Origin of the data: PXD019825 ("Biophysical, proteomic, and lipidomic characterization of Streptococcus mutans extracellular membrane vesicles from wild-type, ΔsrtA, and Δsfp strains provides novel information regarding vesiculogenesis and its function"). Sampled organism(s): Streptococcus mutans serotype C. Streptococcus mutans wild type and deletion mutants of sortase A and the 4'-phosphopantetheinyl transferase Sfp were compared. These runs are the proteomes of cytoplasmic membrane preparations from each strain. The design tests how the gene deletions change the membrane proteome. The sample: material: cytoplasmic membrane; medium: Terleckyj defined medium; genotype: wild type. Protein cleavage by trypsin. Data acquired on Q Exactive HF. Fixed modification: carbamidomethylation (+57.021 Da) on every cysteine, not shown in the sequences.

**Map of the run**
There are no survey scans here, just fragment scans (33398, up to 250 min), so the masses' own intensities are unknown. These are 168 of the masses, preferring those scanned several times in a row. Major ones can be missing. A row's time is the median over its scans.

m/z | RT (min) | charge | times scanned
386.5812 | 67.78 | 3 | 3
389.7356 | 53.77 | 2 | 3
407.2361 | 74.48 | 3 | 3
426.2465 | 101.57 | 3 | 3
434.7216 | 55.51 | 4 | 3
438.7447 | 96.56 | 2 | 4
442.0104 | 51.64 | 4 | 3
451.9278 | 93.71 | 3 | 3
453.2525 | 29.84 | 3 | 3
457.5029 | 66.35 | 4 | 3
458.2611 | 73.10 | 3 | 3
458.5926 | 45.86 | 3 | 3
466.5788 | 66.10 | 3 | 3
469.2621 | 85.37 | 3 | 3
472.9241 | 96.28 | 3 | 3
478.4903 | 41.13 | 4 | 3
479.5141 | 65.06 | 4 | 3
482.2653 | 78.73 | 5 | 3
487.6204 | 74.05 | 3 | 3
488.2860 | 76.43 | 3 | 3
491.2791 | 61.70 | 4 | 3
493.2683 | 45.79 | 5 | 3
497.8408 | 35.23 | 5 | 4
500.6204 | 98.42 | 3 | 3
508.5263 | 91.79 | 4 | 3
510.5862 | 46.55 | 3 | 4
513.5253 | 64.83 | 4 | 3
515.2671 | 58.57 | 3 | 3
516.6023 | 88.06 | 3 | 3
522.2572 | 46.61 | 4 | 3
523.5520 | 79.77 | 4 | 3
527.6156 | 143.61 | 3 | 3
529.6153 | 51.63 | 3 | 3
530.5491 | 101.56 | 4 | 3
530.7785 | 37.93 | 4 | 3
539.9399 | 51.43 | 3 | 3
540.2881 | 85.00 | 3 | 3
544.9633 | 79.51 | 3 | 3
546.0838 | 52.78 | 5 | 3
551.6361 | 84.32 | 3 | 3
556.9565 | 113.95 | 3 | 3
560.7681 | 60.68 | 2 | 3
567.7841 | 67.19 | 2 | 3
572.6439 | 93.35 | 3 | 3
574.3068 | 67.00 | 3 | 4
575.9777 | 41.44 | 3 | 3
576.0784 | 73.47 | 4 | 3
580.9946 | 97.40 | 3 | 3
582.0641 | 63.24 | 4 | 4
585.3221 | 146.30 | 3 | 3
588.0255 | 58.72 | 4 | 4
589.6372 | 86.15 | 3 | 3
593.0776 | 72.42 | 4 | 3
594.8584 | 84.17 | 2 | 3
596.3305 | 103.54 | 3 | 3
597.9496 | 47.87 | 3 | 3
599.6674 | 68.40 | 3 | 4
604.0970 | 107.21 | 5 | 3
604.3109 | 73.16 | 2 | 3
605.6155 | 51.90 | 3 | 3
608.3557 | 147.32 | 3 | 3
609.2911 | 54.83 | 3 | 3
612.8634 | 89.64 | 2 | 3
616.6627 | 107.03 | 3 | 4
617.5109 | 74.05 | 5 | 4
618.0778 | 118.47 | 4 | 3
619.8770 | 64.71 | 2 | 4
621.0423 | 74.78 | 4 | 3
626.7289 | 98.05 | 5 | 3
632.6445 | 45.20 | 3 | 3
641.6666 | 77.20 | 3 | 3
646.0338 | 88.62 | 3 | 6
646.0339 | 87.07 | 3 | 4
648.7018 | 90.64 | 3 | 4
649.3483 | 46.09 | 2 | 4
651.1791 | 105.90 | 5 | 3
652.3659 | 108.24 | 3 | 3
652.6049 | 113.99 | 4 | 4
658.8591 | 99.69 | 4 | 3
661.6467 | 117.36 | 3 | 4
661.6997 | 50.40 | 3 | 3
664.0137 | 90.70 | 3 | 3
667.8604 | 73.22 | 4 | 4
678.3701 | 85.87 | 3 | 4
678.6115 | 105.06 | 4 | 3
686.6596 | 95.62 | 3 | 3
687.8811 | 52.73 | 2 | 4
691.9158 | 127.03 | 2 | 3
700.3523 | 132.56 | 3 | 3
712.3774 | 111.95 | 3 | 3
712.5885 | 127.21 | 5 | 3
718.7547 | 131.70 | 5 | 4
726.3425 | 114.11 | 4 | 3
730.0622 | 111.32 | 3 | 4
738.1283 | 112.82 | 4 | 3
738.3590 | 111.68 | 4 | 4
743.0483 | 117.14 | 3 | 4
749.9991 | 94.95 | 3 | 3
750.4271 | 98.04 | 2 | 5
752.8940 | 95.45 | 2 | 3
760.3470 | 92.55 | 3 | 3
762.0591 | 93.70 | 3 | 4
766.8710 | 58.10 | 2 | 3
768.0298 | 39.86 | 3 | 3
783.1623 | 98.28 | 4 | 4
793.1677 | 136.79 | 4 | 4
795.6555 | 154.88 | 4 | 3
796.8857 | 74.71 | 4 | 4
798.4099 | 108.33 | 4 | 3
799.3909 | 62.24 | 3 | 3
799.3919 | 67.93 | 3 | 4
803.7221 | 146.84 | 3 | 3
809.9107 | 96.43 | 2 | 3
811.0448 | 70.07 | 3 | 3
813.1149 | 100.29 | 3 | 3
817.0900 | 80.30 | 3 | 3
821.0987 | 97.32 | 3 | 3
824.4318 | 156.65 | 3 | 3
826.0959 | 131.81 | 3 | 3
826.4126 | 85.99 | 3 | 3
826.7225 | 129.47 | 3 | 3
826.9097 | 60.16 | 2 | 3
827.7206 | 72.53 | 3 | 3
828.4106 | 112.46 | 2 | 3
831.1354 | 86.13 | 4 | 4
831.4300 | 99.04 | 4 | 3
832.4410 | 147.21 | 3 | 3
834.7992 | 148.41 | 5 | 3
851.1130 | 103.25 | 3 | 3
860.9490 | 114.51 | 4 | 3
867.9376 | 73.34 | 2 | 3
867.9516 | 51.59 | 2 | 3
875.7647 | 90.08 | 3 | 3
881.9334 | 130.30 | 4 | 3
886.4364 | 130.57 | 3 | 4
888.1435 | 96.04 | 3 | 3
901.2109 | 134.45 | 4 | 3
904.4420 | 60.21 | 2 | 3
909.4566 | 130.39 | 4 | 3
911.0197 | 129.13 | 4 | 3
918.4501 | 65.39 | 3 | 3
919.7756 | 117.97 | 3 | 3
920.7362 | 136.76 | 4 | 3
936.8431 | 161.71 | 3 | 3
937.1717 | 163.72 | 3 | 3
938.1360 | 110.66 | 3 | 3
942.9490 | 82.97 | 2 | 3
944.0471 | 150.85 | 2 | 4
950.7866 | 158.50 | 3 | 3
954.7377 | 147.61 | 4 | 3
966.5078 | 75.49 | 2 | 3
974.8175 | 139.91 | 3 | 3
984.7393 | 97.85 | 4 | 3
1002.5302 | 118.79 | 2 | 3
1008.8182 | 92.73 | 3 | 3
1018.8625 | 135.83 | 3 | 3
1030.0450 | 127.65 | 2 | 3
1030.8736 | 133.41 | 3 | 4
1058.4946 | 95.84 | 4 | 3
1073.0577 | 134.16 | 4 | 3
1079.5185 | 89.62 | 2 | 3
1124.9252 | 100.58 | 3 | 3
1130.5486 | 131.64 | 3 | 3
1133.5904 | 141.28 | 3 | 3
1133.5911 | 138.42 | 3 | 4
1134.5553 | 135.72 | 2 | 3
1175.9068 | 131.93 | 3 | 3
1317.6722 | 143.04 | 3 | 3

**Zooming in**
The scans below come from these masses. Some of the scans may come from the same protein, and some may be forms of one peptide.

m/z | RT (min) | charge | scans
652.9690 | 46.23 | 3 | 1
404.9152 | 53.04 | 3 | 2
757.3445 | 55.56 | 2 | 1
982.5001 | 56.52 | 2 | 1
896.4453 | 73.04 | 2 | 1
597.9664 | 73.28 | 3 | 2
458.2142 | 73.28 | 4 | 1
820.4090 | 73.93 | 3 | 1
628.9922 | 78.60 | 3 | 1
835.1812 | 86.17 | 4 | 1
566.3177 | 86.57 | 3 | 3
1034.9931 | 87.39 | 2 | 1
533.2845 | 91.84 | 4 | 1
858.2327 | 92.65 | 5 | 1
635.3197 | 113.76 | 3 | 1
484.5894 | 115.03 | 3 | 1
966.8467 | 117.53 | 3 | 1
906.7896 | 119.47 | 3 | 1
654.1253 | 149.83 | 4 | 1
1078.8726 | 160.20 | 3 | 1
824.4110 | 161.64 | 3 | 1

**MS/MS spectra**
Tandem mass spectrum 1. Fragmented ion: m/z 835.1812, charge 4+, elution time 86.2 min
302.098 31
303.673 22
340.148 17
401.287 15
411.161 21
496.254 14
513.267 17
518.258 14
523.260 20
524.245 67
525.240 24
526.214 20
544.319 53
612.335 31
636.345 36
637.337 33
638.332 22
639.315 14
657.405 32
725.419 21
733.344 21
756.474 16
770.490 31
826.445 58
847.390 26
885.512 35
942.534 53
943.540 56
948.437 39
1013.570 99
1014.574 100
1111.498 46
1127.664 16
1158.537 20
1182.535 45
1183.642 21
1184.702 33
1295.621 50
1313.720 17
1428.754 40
Labelled peaks:
518.258  y4
733.344  y6
847.390  y7
948.437  y8
1111.498  y9
1182.535  y10
1295.621  y11
639.315  y11-H2O²⁺
411.161  b4-NH3
523.260  b5-H2O
524.245  b5-NH3
636.345  b6-H2O
637.337  b6-NH3
302.098  internal EGD
513.267  internal PKGET
612.335  internal PKGETV
Assignment: QGQNIIPKGETVLLEGDHILAYTNSQNQEK, 0.60
Probably co-isolated: QLDEGIAGDNVGVLLR (2+), giving y3 401.287, y7 770.490, y8 885.512, y9 942.534, y10 1013.570

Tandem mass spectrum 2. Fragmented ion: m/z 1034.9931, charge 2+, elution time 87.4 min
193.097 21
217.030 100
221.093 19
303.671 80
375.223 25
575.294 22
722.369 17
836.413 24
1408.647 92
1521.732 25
Labelled peaks:
375.223  y3
575.294  y5
722.369  y6
836.413  y7
1408.647  y12
1521.732  y13
221.093  b2
193.097  a2
Assignment: GYAQQLSEENLNFAELDK, 0.90

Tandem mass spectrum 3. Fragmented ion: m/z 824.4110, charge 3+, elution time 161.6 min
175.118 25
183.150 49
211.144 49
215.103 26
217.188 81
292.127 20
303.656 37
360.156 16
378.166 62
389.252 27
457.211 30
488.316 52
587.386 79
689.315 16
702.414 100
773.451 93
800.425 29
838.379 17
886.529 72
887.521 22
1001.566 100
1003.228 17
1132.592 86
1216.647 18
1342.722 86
Labelled peaks:
175.118  y1
389.252  y3
488.316  y4
587.386  y5
702.414  y6
773.451  y7
886.529  y8
1001.566  y9
1132.592  y10
1342.722  y12
215.103  b2
378.166  b3
838.379  b7
360.156  b3-H2O
689.315  b6-H2O
183.150  internal PL-CO
211.144  internal PL
292.127  internal YQ
457.211  internal PLMD
Assignment: VDYVTEMYQPLMDLADVVITR, 0.99

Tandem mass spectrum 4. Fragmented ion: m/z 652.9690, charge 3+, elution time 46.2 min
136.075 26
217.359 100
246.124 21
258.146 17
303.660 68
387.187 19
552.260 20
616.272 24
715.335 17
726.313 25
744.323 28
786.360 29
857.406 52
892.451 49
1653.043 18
Labelled peaks:
552.260  y4
715.335  y5
786.360  y6
616.272  b6
744.323  b7
857.406  b8
258.146  y2-H2O
387.187  y3-H2O
726.313  b7-H2O
136.075  Y immonium
Assignment: EASRGDQLENAAYFEEK, 0.90

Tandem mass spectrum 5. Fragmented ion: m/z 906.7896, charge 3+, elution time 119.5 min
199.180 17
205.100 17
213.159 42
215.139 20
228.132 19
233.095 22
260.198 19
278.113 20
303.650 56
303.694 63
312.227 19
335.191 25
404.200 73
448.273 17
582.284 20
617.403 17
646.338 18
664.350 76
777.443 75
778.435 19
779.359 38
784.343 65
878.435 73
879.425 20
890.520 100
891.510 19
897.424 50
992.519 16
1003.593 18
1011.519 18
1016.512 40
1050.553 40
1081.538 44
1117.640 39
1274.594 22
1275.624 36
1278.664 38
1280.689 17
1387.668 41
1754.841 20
Labelled peaks:
335.191  y3
448.273  y4
664.350  y6
777.443  y7
890.520  y8
1003.593  y9
1117.640  y10
1280.689  y11
233.095  b2
646.338  y6-H2O
205.100  a2
Assignment: MTSSSEIKTPNDFYNLLLTDITSK, 0.90

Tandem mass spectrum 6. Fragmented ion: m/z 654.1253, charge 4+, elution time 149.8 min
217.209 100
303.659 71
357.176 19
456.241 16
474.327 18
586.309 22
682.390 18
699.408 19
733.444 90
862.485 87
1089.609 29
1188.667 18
Labelled peaks:
474.327  y4
733.444  y7
862.485  y8
1089.609  y10
1188.667  y11
699.408  b7
357.176  internal INE
456.241  internal INEV
Assignment: VSQASLLASVIINEVNIESTATLLK, 0.90

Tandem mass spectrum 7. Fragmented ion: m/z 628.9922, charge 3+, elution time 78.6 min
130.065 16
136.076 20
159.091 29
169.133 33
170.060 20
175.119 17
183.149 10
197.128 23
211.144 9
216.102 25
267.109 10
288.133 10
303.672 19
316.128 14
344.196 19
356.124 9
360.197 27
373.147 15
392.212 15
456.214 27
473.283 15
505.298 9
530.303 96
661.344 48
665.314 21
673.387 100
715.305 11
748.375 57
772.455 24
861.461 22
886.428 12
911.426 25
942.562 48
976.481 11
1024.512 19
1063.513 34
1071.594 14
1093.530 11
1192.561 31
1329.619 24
Labelled peaks:
175.119  y1
360.197  y3
473.283  y4
530.303  y5
661.344  y6
748.375  y7
861.461  y8
976.481  y9
1063.513  y10
1192.561  y11
1329.619  y12
665.314  y12²⁺
211.144  b2
1024.512  b9
183.149  a2
169.133  internal PV-CO
197.128  internal PV
267.109  internal HE
344.196  internal PVF
Assignment: IPVFVHESDLSMGLANR, 0.99

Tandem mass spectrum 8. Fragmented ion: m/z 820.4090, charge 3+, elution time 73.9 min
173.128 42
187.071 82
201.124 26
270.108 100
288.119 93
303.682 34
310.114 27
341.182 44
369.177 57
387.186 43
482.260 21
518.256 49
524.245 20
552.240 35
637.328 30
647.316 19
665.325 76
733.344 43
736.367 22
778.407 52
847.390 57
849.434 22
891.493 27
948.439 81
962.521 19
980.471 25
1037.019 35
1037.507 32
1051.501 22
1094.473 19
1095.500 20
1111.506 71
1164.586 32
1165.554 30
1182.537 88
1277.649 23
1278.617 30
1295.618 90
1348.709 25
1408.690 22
Labelled peaks:
518.256  y4
733.344  y6
847.390  y7
948.439  y8
1111.506  y9
1182.537  y10
1295.618  y11
980.471  y17²⁺
1037.019  y18²⁺
187.071  b2
288.119  b3
387.186  b4
1051.501  b10
1164.586  b11
1348.709  b13
1094.473  y9-NH3
270.108  b3-H2O
369.177  b4-H2O
482.260  b5-H2O
173.128  internal TV-CO
201.124  internal TV
310.114  internal GDH
Assignment: GETVLLEGDHILAYTNSQNQEK, 0.99

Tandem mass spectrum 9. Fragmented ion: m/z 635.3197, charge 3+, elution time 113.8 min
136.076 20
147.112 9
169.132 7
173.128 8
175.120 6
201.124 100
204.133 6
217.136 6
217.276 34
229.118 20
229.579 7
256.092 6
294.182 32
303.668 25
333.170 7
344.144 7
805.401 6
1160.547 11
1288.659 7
Labelled peaks:
147.112  y1
294.182  y2
1160.547  y9
1288.659  y10
229.118  b2
344.144  b3
805.401  b14²⁺
201.124  a2
136.076  Y immonium
Assignment: DLDASLKFYQEALDFK isolated at M+1, 0.90

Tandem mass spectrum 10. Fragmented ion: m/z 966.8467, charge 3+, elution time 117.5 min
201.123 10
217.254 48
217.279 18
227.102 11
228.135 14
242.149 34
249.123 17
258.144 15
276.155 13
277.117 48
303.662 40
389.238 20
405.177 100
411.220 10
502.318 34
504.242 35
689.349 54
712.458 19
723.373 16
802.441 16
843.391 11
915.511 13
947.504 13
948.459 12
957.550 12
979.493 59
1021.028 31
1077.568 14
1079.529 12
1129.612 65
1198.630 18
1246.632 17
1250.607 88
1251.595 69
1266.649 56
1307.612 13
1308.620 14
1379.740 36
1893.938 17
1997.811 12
Labelled peaks:
276.155  y2
389.238  y3
502.318  y4
712.458  y6
957.550  y9
1129.612  y11
1266.649  y12
1379.740  y13
947.504  y18²⁺
1021.028  y19²⁺
1077.568  y20²⁺
277.117  b2
405.177  b3
504.242  b4
258.144  y2-H2O
1246.632  b23-H2O²⁺
249.123  a2
228.135  internal QV
242.149  internal LQ
Assignment: FEQVLQIFSQAEVLHGDGTSPILLEK, 0.99

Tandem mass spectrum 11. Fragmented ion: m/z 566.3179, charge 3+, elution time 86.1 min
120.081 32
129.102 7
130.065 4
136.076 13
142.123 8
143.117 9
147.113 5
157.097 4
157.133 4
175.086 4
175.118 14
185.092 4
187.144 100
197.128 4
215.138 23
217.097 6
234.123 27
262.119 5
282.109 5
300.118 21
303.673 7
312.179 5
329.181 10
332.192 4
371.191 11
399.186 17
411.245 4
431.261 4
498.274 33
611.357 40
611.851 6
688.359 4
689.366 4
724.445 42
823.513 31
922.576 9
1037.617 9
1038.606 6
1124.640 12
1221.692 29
Labelled peaks:
175.118  y1
312.179  y2
411.245  y3
498.274  y4
611.357  y5
724.445  y6
823.513  y7
922.576  y8
1037.617  y9
1124.640  y10
1221.692  y11
215.138  b2
329.181  b3
197.128  b2-H2O
187.144  a2
157.097  internal PS-CO
185.092  internal PS
234.123  internal NF-CO
262.119  internal NF
282.109  internal PSD-H2O
300.118  internal PSD
399.186  internal PSDV
120.081  F immonium
Assignment: TINFPSDVVLISVHR, 0.99

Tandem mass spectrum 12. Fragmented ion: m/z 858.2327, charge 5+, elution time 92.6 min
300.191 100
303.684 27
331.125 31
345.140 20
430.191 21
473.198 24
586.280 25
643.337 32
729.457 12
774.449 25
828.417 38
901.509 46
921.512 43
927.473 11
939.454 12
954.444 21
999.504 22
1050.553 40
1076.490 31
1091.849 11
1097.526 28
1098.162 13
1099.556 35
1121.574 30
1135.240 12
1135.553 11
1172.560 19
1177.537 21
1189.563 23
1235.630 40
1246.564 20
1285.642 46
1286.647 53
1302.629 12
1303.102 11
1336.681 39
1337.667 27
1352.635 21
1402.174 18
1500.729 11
Labelled peaks:
774.449  y6
921.512  y7
1050.553  y8
1121.574  y9
1235.630  y10
1336.681  y11
1177.537  y20²⁺
1302.629  y22²⁺
300.191  b3
345.140  internal SEQ
473.198  internal SEQQ
Assignment: SLVISEQQLGTSEIVVLHHTDCGAQTFTNAEFTEQLKR, 0.60

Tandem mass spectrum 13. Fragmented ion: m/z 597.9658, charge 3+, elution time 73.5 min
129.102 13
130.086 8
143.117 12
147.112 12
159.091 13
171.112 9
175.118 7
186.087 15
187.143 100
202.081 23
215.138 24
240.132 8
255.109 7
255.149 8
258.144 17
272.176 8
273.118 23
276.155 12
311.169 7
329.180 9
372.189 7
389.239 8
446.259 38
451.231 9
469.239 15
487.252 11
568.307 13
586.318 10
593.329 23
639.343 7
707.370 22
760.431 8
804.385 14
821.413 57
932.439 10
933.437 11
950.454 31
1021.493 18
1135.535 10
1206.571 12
Labelled peaks:
147.112  y1
276.155  y2
389.239  y3
446.259  y4
593.329  y5
707.370  y6
821.413  y7
950.454  y8
1021.493  y9
1135.535  y10
1206.571  y11
215.138  b2
329.180  b3
487.252  b5
586.318  b6
129.102  y1-H2O
130.086  y1-NH3
258.144  y2-H2O
804.385  y7-NH3
932.439  y8-H2O
933.437  y8-NH3
311.169  b3-H2O
469.239  b5-H2O
568.307  b6-H2O
639.343  b7-H2O
187.143  a2
143.117  internal AV-CO
171.112  internal AV
186.087  internal AN
202.081  internal NS
255.109  internal NSA-H2O
273.118  internal NSA
372.189  internal NSAV
Assignment: TLNSAVANAENNFGLEK, 0.99

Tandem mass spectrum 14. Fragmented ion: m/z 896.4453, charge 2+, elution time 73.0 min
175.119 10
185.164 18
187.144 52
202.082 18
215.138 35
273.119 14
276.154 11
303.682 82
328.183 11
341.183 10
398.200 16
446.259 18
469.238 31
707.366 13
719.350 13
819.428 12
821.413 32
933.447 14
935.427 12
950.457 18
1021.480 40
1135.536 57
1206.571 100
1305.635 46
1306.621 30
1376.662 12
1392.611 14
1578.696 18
The same neutral mass as scan 13, in a different charge state and at about the same time. The peaks in common include scan 13's y2, y4, y6, y7, y8, y9, y10 and y11.
Labelled peaks:
276.154  y2
446.259  y4
707.366  y6
821.413  y7
950.457  y8
1021.480  y9
1135.536  y10
1206.571  y11
1305.635  y12
1376.662  y13
215.138  b2
398.200  b4-H2O
469.238  b5-H2O
187.144  a2
202.082  internal NS
273.119  internal NSA
Assignment: TLNSAVANAENNFGLEK, 0.99

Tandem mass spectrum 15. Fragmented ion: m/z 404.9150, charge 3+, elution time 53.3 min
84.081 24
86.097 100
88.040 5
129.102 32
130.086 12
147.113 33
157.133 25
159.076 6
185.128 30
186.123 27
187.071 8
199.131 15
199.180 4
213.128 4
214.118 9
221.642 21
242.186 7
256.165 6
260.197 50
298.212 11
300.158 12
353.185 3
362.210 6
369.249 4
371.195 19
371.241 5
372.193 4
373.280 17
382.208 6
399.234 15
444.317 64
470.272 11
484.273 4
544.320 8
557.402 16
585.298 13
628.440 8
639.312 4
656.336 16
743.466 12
Labelled peaks:
147.113  y1
260.197  y2
373.280  y3
444.317  y4
557.402  y5
628.440  y6
743.466  y7
186.123  b2
399.234  b4
470.272  b5
585.298  b6
656.336  b7
129.102  y1-H2O
130.086  y1-NH3
242.186  y2-H2O
382.208  b4-NH3
639.312  b7-NH3
371.241  a4
157.133  internal AI-CO
159.076  internal AD-CO
185.128  internal AI
187.071  internal AD
214.118  internal NV
256.165  internal AIA
298.212  internal IAI
369.249  internal AIAI
371.195  internal ADAI
84.081  K-NH3 immonium
86.097  L/I immonium
88.040  D immonium
Assignment: GKNVADAIAILK, 0.99

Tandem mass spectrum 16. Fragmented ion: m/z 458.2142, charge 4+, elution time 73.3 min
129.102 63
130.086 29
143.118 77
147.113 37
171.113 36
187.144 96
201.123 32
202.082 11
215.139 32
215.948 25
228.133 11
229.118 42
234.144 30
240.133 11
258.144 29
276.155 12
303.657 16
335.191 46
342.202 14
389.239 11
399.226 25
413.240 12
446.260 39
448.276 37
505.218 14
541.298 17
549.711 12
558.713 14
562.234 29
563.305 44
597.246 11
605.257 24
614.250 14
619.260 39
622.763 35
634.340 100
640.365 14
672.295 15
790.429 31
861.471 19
Labelled peaks:
147.113  y1
276.155  y2
389.239  y3
446.260  y4
622.763  y11²⁺
672.295  y12²⁺
215.139  b2
129.102  y1-H2O
130.086  y1-NH3
258.144  y2-H2O
614.250  y11-NH3²⁺
187.144  a2
Assignment: TLNSAVANAENNFGLEK and a calcium ion in place of two protons (+37.947 Da), position not fixed by the fragments, 0.40

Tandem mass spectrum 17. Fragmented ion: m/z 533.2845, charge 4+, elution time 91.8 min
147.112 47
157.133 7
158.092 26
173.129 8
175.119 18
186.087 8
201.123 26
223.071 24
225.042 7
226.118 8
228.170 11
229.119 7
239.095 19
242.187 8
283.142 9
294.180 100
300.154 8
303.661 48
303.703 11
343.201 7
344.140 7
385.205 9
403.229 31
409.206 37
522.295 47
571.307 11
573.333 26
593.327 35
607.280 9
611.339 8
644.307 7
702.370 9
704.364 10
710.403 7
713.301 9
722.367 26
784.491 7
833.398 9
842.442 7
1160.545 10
Labelled peaks:
147.112  y1
294.180  y2
409.206  y3
522.295  y4
593.327  y5
722.367  y6
228.170  b2
571.307  b5
704.364  y6-H2O
833.398  y7-NH3
173.129  internal SL-CO
201.123  internal SL
229.119  internal DL
242.187  internal LK
300.154  internal LDA
Assignment: VKDLDASLKFYQEALDFK, 0.99

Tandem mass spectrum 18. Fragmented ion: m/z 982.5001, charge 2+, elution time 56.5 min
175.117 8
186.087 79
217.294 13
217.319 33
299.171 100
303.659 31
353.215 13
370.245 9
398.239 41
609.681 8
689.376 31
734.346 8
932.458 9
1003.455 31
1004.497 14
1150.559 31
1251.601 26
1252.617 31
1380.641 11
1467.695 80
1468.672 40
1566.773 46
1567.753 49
Labelled peaks:
175.117  y1
689.376  y6
932.458  y8
1150.559  y10
1251.601  y11
1380.641  y12
1467.695  y13
734.346  y13²⁺
1566.773  y14
186.087  b2
299.171  b3
398.239  b4
370.245  a4
Assignment: ANLVVSETFANEGPTMKR, 0.99

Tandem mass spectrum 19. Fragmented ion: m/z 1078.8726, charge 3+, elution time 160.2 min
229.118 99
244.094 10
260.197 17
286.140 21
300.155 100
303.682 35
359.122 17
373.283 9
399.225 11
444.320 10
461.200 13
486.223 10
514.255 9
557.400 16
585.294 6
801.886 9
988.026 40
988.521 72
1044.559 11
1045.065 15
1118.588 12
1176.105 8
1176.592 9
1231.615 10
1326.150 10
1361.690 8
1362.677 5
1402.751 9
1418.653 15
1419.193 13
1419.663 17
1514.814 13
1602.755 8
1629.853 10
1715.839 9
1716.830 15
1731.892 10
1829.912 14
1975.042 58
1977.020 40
Labelled peaks:
260.197  y2
373.283  y3
444.320  y4
557.400  y5
1514.814  y13
1629.853  y14
1975.042  y17
988.026  y17²⁺
1044.559  y18²⁺
229.118  b2
300.155  b3
399.225  b4
514.255  b5
585.294  b6
244.094  internal DQ
286.140  internal AVD
359.122  internal DQD
461.200  internal PFTD
988.521  y17²⁺+i
1045.065  y18²⁺+i
Assignment: DLAVDAGDQDFLPFTDIEESVREDIALLK, 0.90

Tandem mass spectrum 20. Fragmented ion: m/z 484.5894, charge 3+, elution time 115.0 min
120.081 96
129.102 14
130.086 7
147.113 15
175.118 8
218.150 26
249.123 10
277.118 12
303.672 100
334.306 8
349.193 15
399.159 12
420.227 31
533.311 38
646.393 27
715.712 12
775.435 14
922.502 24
Labelled peaks:
147.113  y1
218.150  y2
349.193  y3
420.227  y4
533.311  y5
646.393  y6
775.435  y7
922.502  y8
129.102  y1-H2O
130.086  y1-NH3
399.159  b5-H2O
249.123  internal FE-CO
277.118  internal FE
120.081  F immonium
Assignment: GGSNTIFELLAMAK, 0.99

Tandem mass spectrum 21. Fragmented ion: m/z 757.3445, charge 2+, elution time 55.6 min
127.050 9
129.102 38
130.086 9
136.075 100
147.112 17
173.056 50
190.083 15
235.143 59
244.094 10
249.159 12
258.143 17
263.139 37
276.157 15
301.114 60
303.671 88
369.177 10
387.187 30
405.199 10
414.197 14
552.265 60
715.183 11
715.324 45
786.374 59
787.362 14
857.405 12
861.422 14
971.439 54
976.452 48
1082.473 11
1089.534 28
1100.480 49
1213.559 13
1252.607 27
Against scan 4, this peptide measures about 443.21 Da lighter. Recurring here: scan 4's y4, y5 and y6. Shifted by that mass: that scan's b6 to 173.056 (b2 here), b7 to 301.114 (b3 here), b8 to 414.197 (b4 here).
Labelled peaks:
147.112  y1
276.157  y2
405.199  y3
552.265  y4
715.324  y5
786.374  y6
857.405  y7
971.439  y8
1100.480  y9
1213.559  y10
173.056  b2
301.114  b3
414.197  b4
129.102  y1-H2O
130.086  y1-NH3
258.143  y2-H2O
387.187  y3-H2O
1082.473  y9-H2O
244.094  internal DQ
136.075  Y immonium
Assignment: GDQLENAAYFEEK, 0.99

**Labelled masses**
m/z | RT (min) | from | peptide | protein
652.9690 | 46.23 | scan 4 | EASRGDQLENAAYFEEK | murG
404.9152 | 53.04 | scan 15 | GKNVADAIAILK | rplV
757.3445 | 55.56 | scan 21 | GDQLENAAYFEEK | murG
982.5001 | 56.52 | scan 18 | ANLVVSETFANEGPTMKR | rplV
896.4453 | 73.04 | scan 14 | TLNSAVANAENNFGLEK | rplV
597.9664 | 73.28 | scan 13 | TLNSAVANAENNFGLEK | rplV
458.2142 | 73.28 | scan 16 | TLNSAVANAENNFGLEK, carrying a calcium ion in place of two protons (+37.947 Da) at an undetermined site (only a guess) | rplV, if the peptide is right
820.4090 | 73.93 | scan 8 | GETVLLEGDHILAYTNSQNQEK | Trk system potassium uptake protein TrkA (A0AAX1K3D4)
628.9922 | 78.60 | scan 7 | IPVFVHESDLSMGLANR | murG
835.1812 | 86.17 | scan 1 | QGQNIIPKGETVLLEGDHILAYTNSQNQEK (uncertain) | Trk system potassium uptake protein TrkA (A0AAX1K3D4), if the peptide is right
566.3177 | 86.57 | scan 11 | TINFPSDVVLISVHR | Trk system potassium uptake protein TrkA (A0AAX1K3D4)
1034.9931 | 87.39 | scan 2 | GYAQQLSEENLNFAELDK | murG
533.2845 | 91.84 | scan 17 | VKDLDASLKFYQEALDFK | lguL
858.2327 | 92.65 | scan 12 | SLVISEQQLGTSEIVVLHHTDCGAQTFTNAEFTEQLKR (uncertain) | carbonic anhydrase (A0AAX1K1F6), if the peptide is right
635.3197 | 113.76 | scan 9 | DLDASLKFYQEALDFK isolated at M+1 | lguL
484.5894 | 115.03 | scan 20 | GGSNTIFELLAMAK | murG
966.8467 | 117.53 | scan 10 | FEQVLQIFSQAEVLHGDGTSPILLEK | Trk system potassium uptake protein TrkA (A0AAX1K3D4)
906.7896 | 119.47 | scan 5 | MTSSSEIKTPNDFYNLLLTDITSK | murG
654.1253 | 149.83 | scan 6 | VSQASLLASVIINEVNIESTATLLK | Trk system potassium uptake protein TrkA (A0AAX1K3D4)
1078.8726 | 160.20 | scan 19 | DLAVDAGDQDFLPFTDIEESVREDIALLK | carbonic anhydrase (A0AAX1K1F6)
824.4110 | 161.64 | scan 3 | VDYVTEMYQPLMDLADVVITR | murG

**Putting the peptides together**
- Scans 2, 3, 4, 5, 7, 20 and 21: 7 peptides of UDP-N-acetylglucosamine--N-acetylmuramyl-(pentapeptide) pyrophosphoryl-undecaprenol N-acetylglucosamine transferase (murG, Q8DVE2). These scans cover residues 119-135, 240-274, 284-318 and 334-357 of its 361 residues.
- Scans 6, 8, 10 and 11: 4 peptides of Trk system potassium uptake protein TrkA (IGS65_000925, A0AAX1K3D4). These scans cover residues 36-61, 119-143, 169-183 and 192-213 of its 219 residues. Scan 1 may belong here too.
- Scans 9 and 17: 2 peptides of Aldoketomutase (lguL, Q8DSZ8). These scans cover residues 10-27 of its 130 residues.
- Scans 13, 14, 15 and 18: 3 peptides of Large ribosomal subunit protein uL22 (rplV, Q8DS19). These scans cover residues 30-41 and 54-88 of its 114 residues. Scan 16 may belong here too.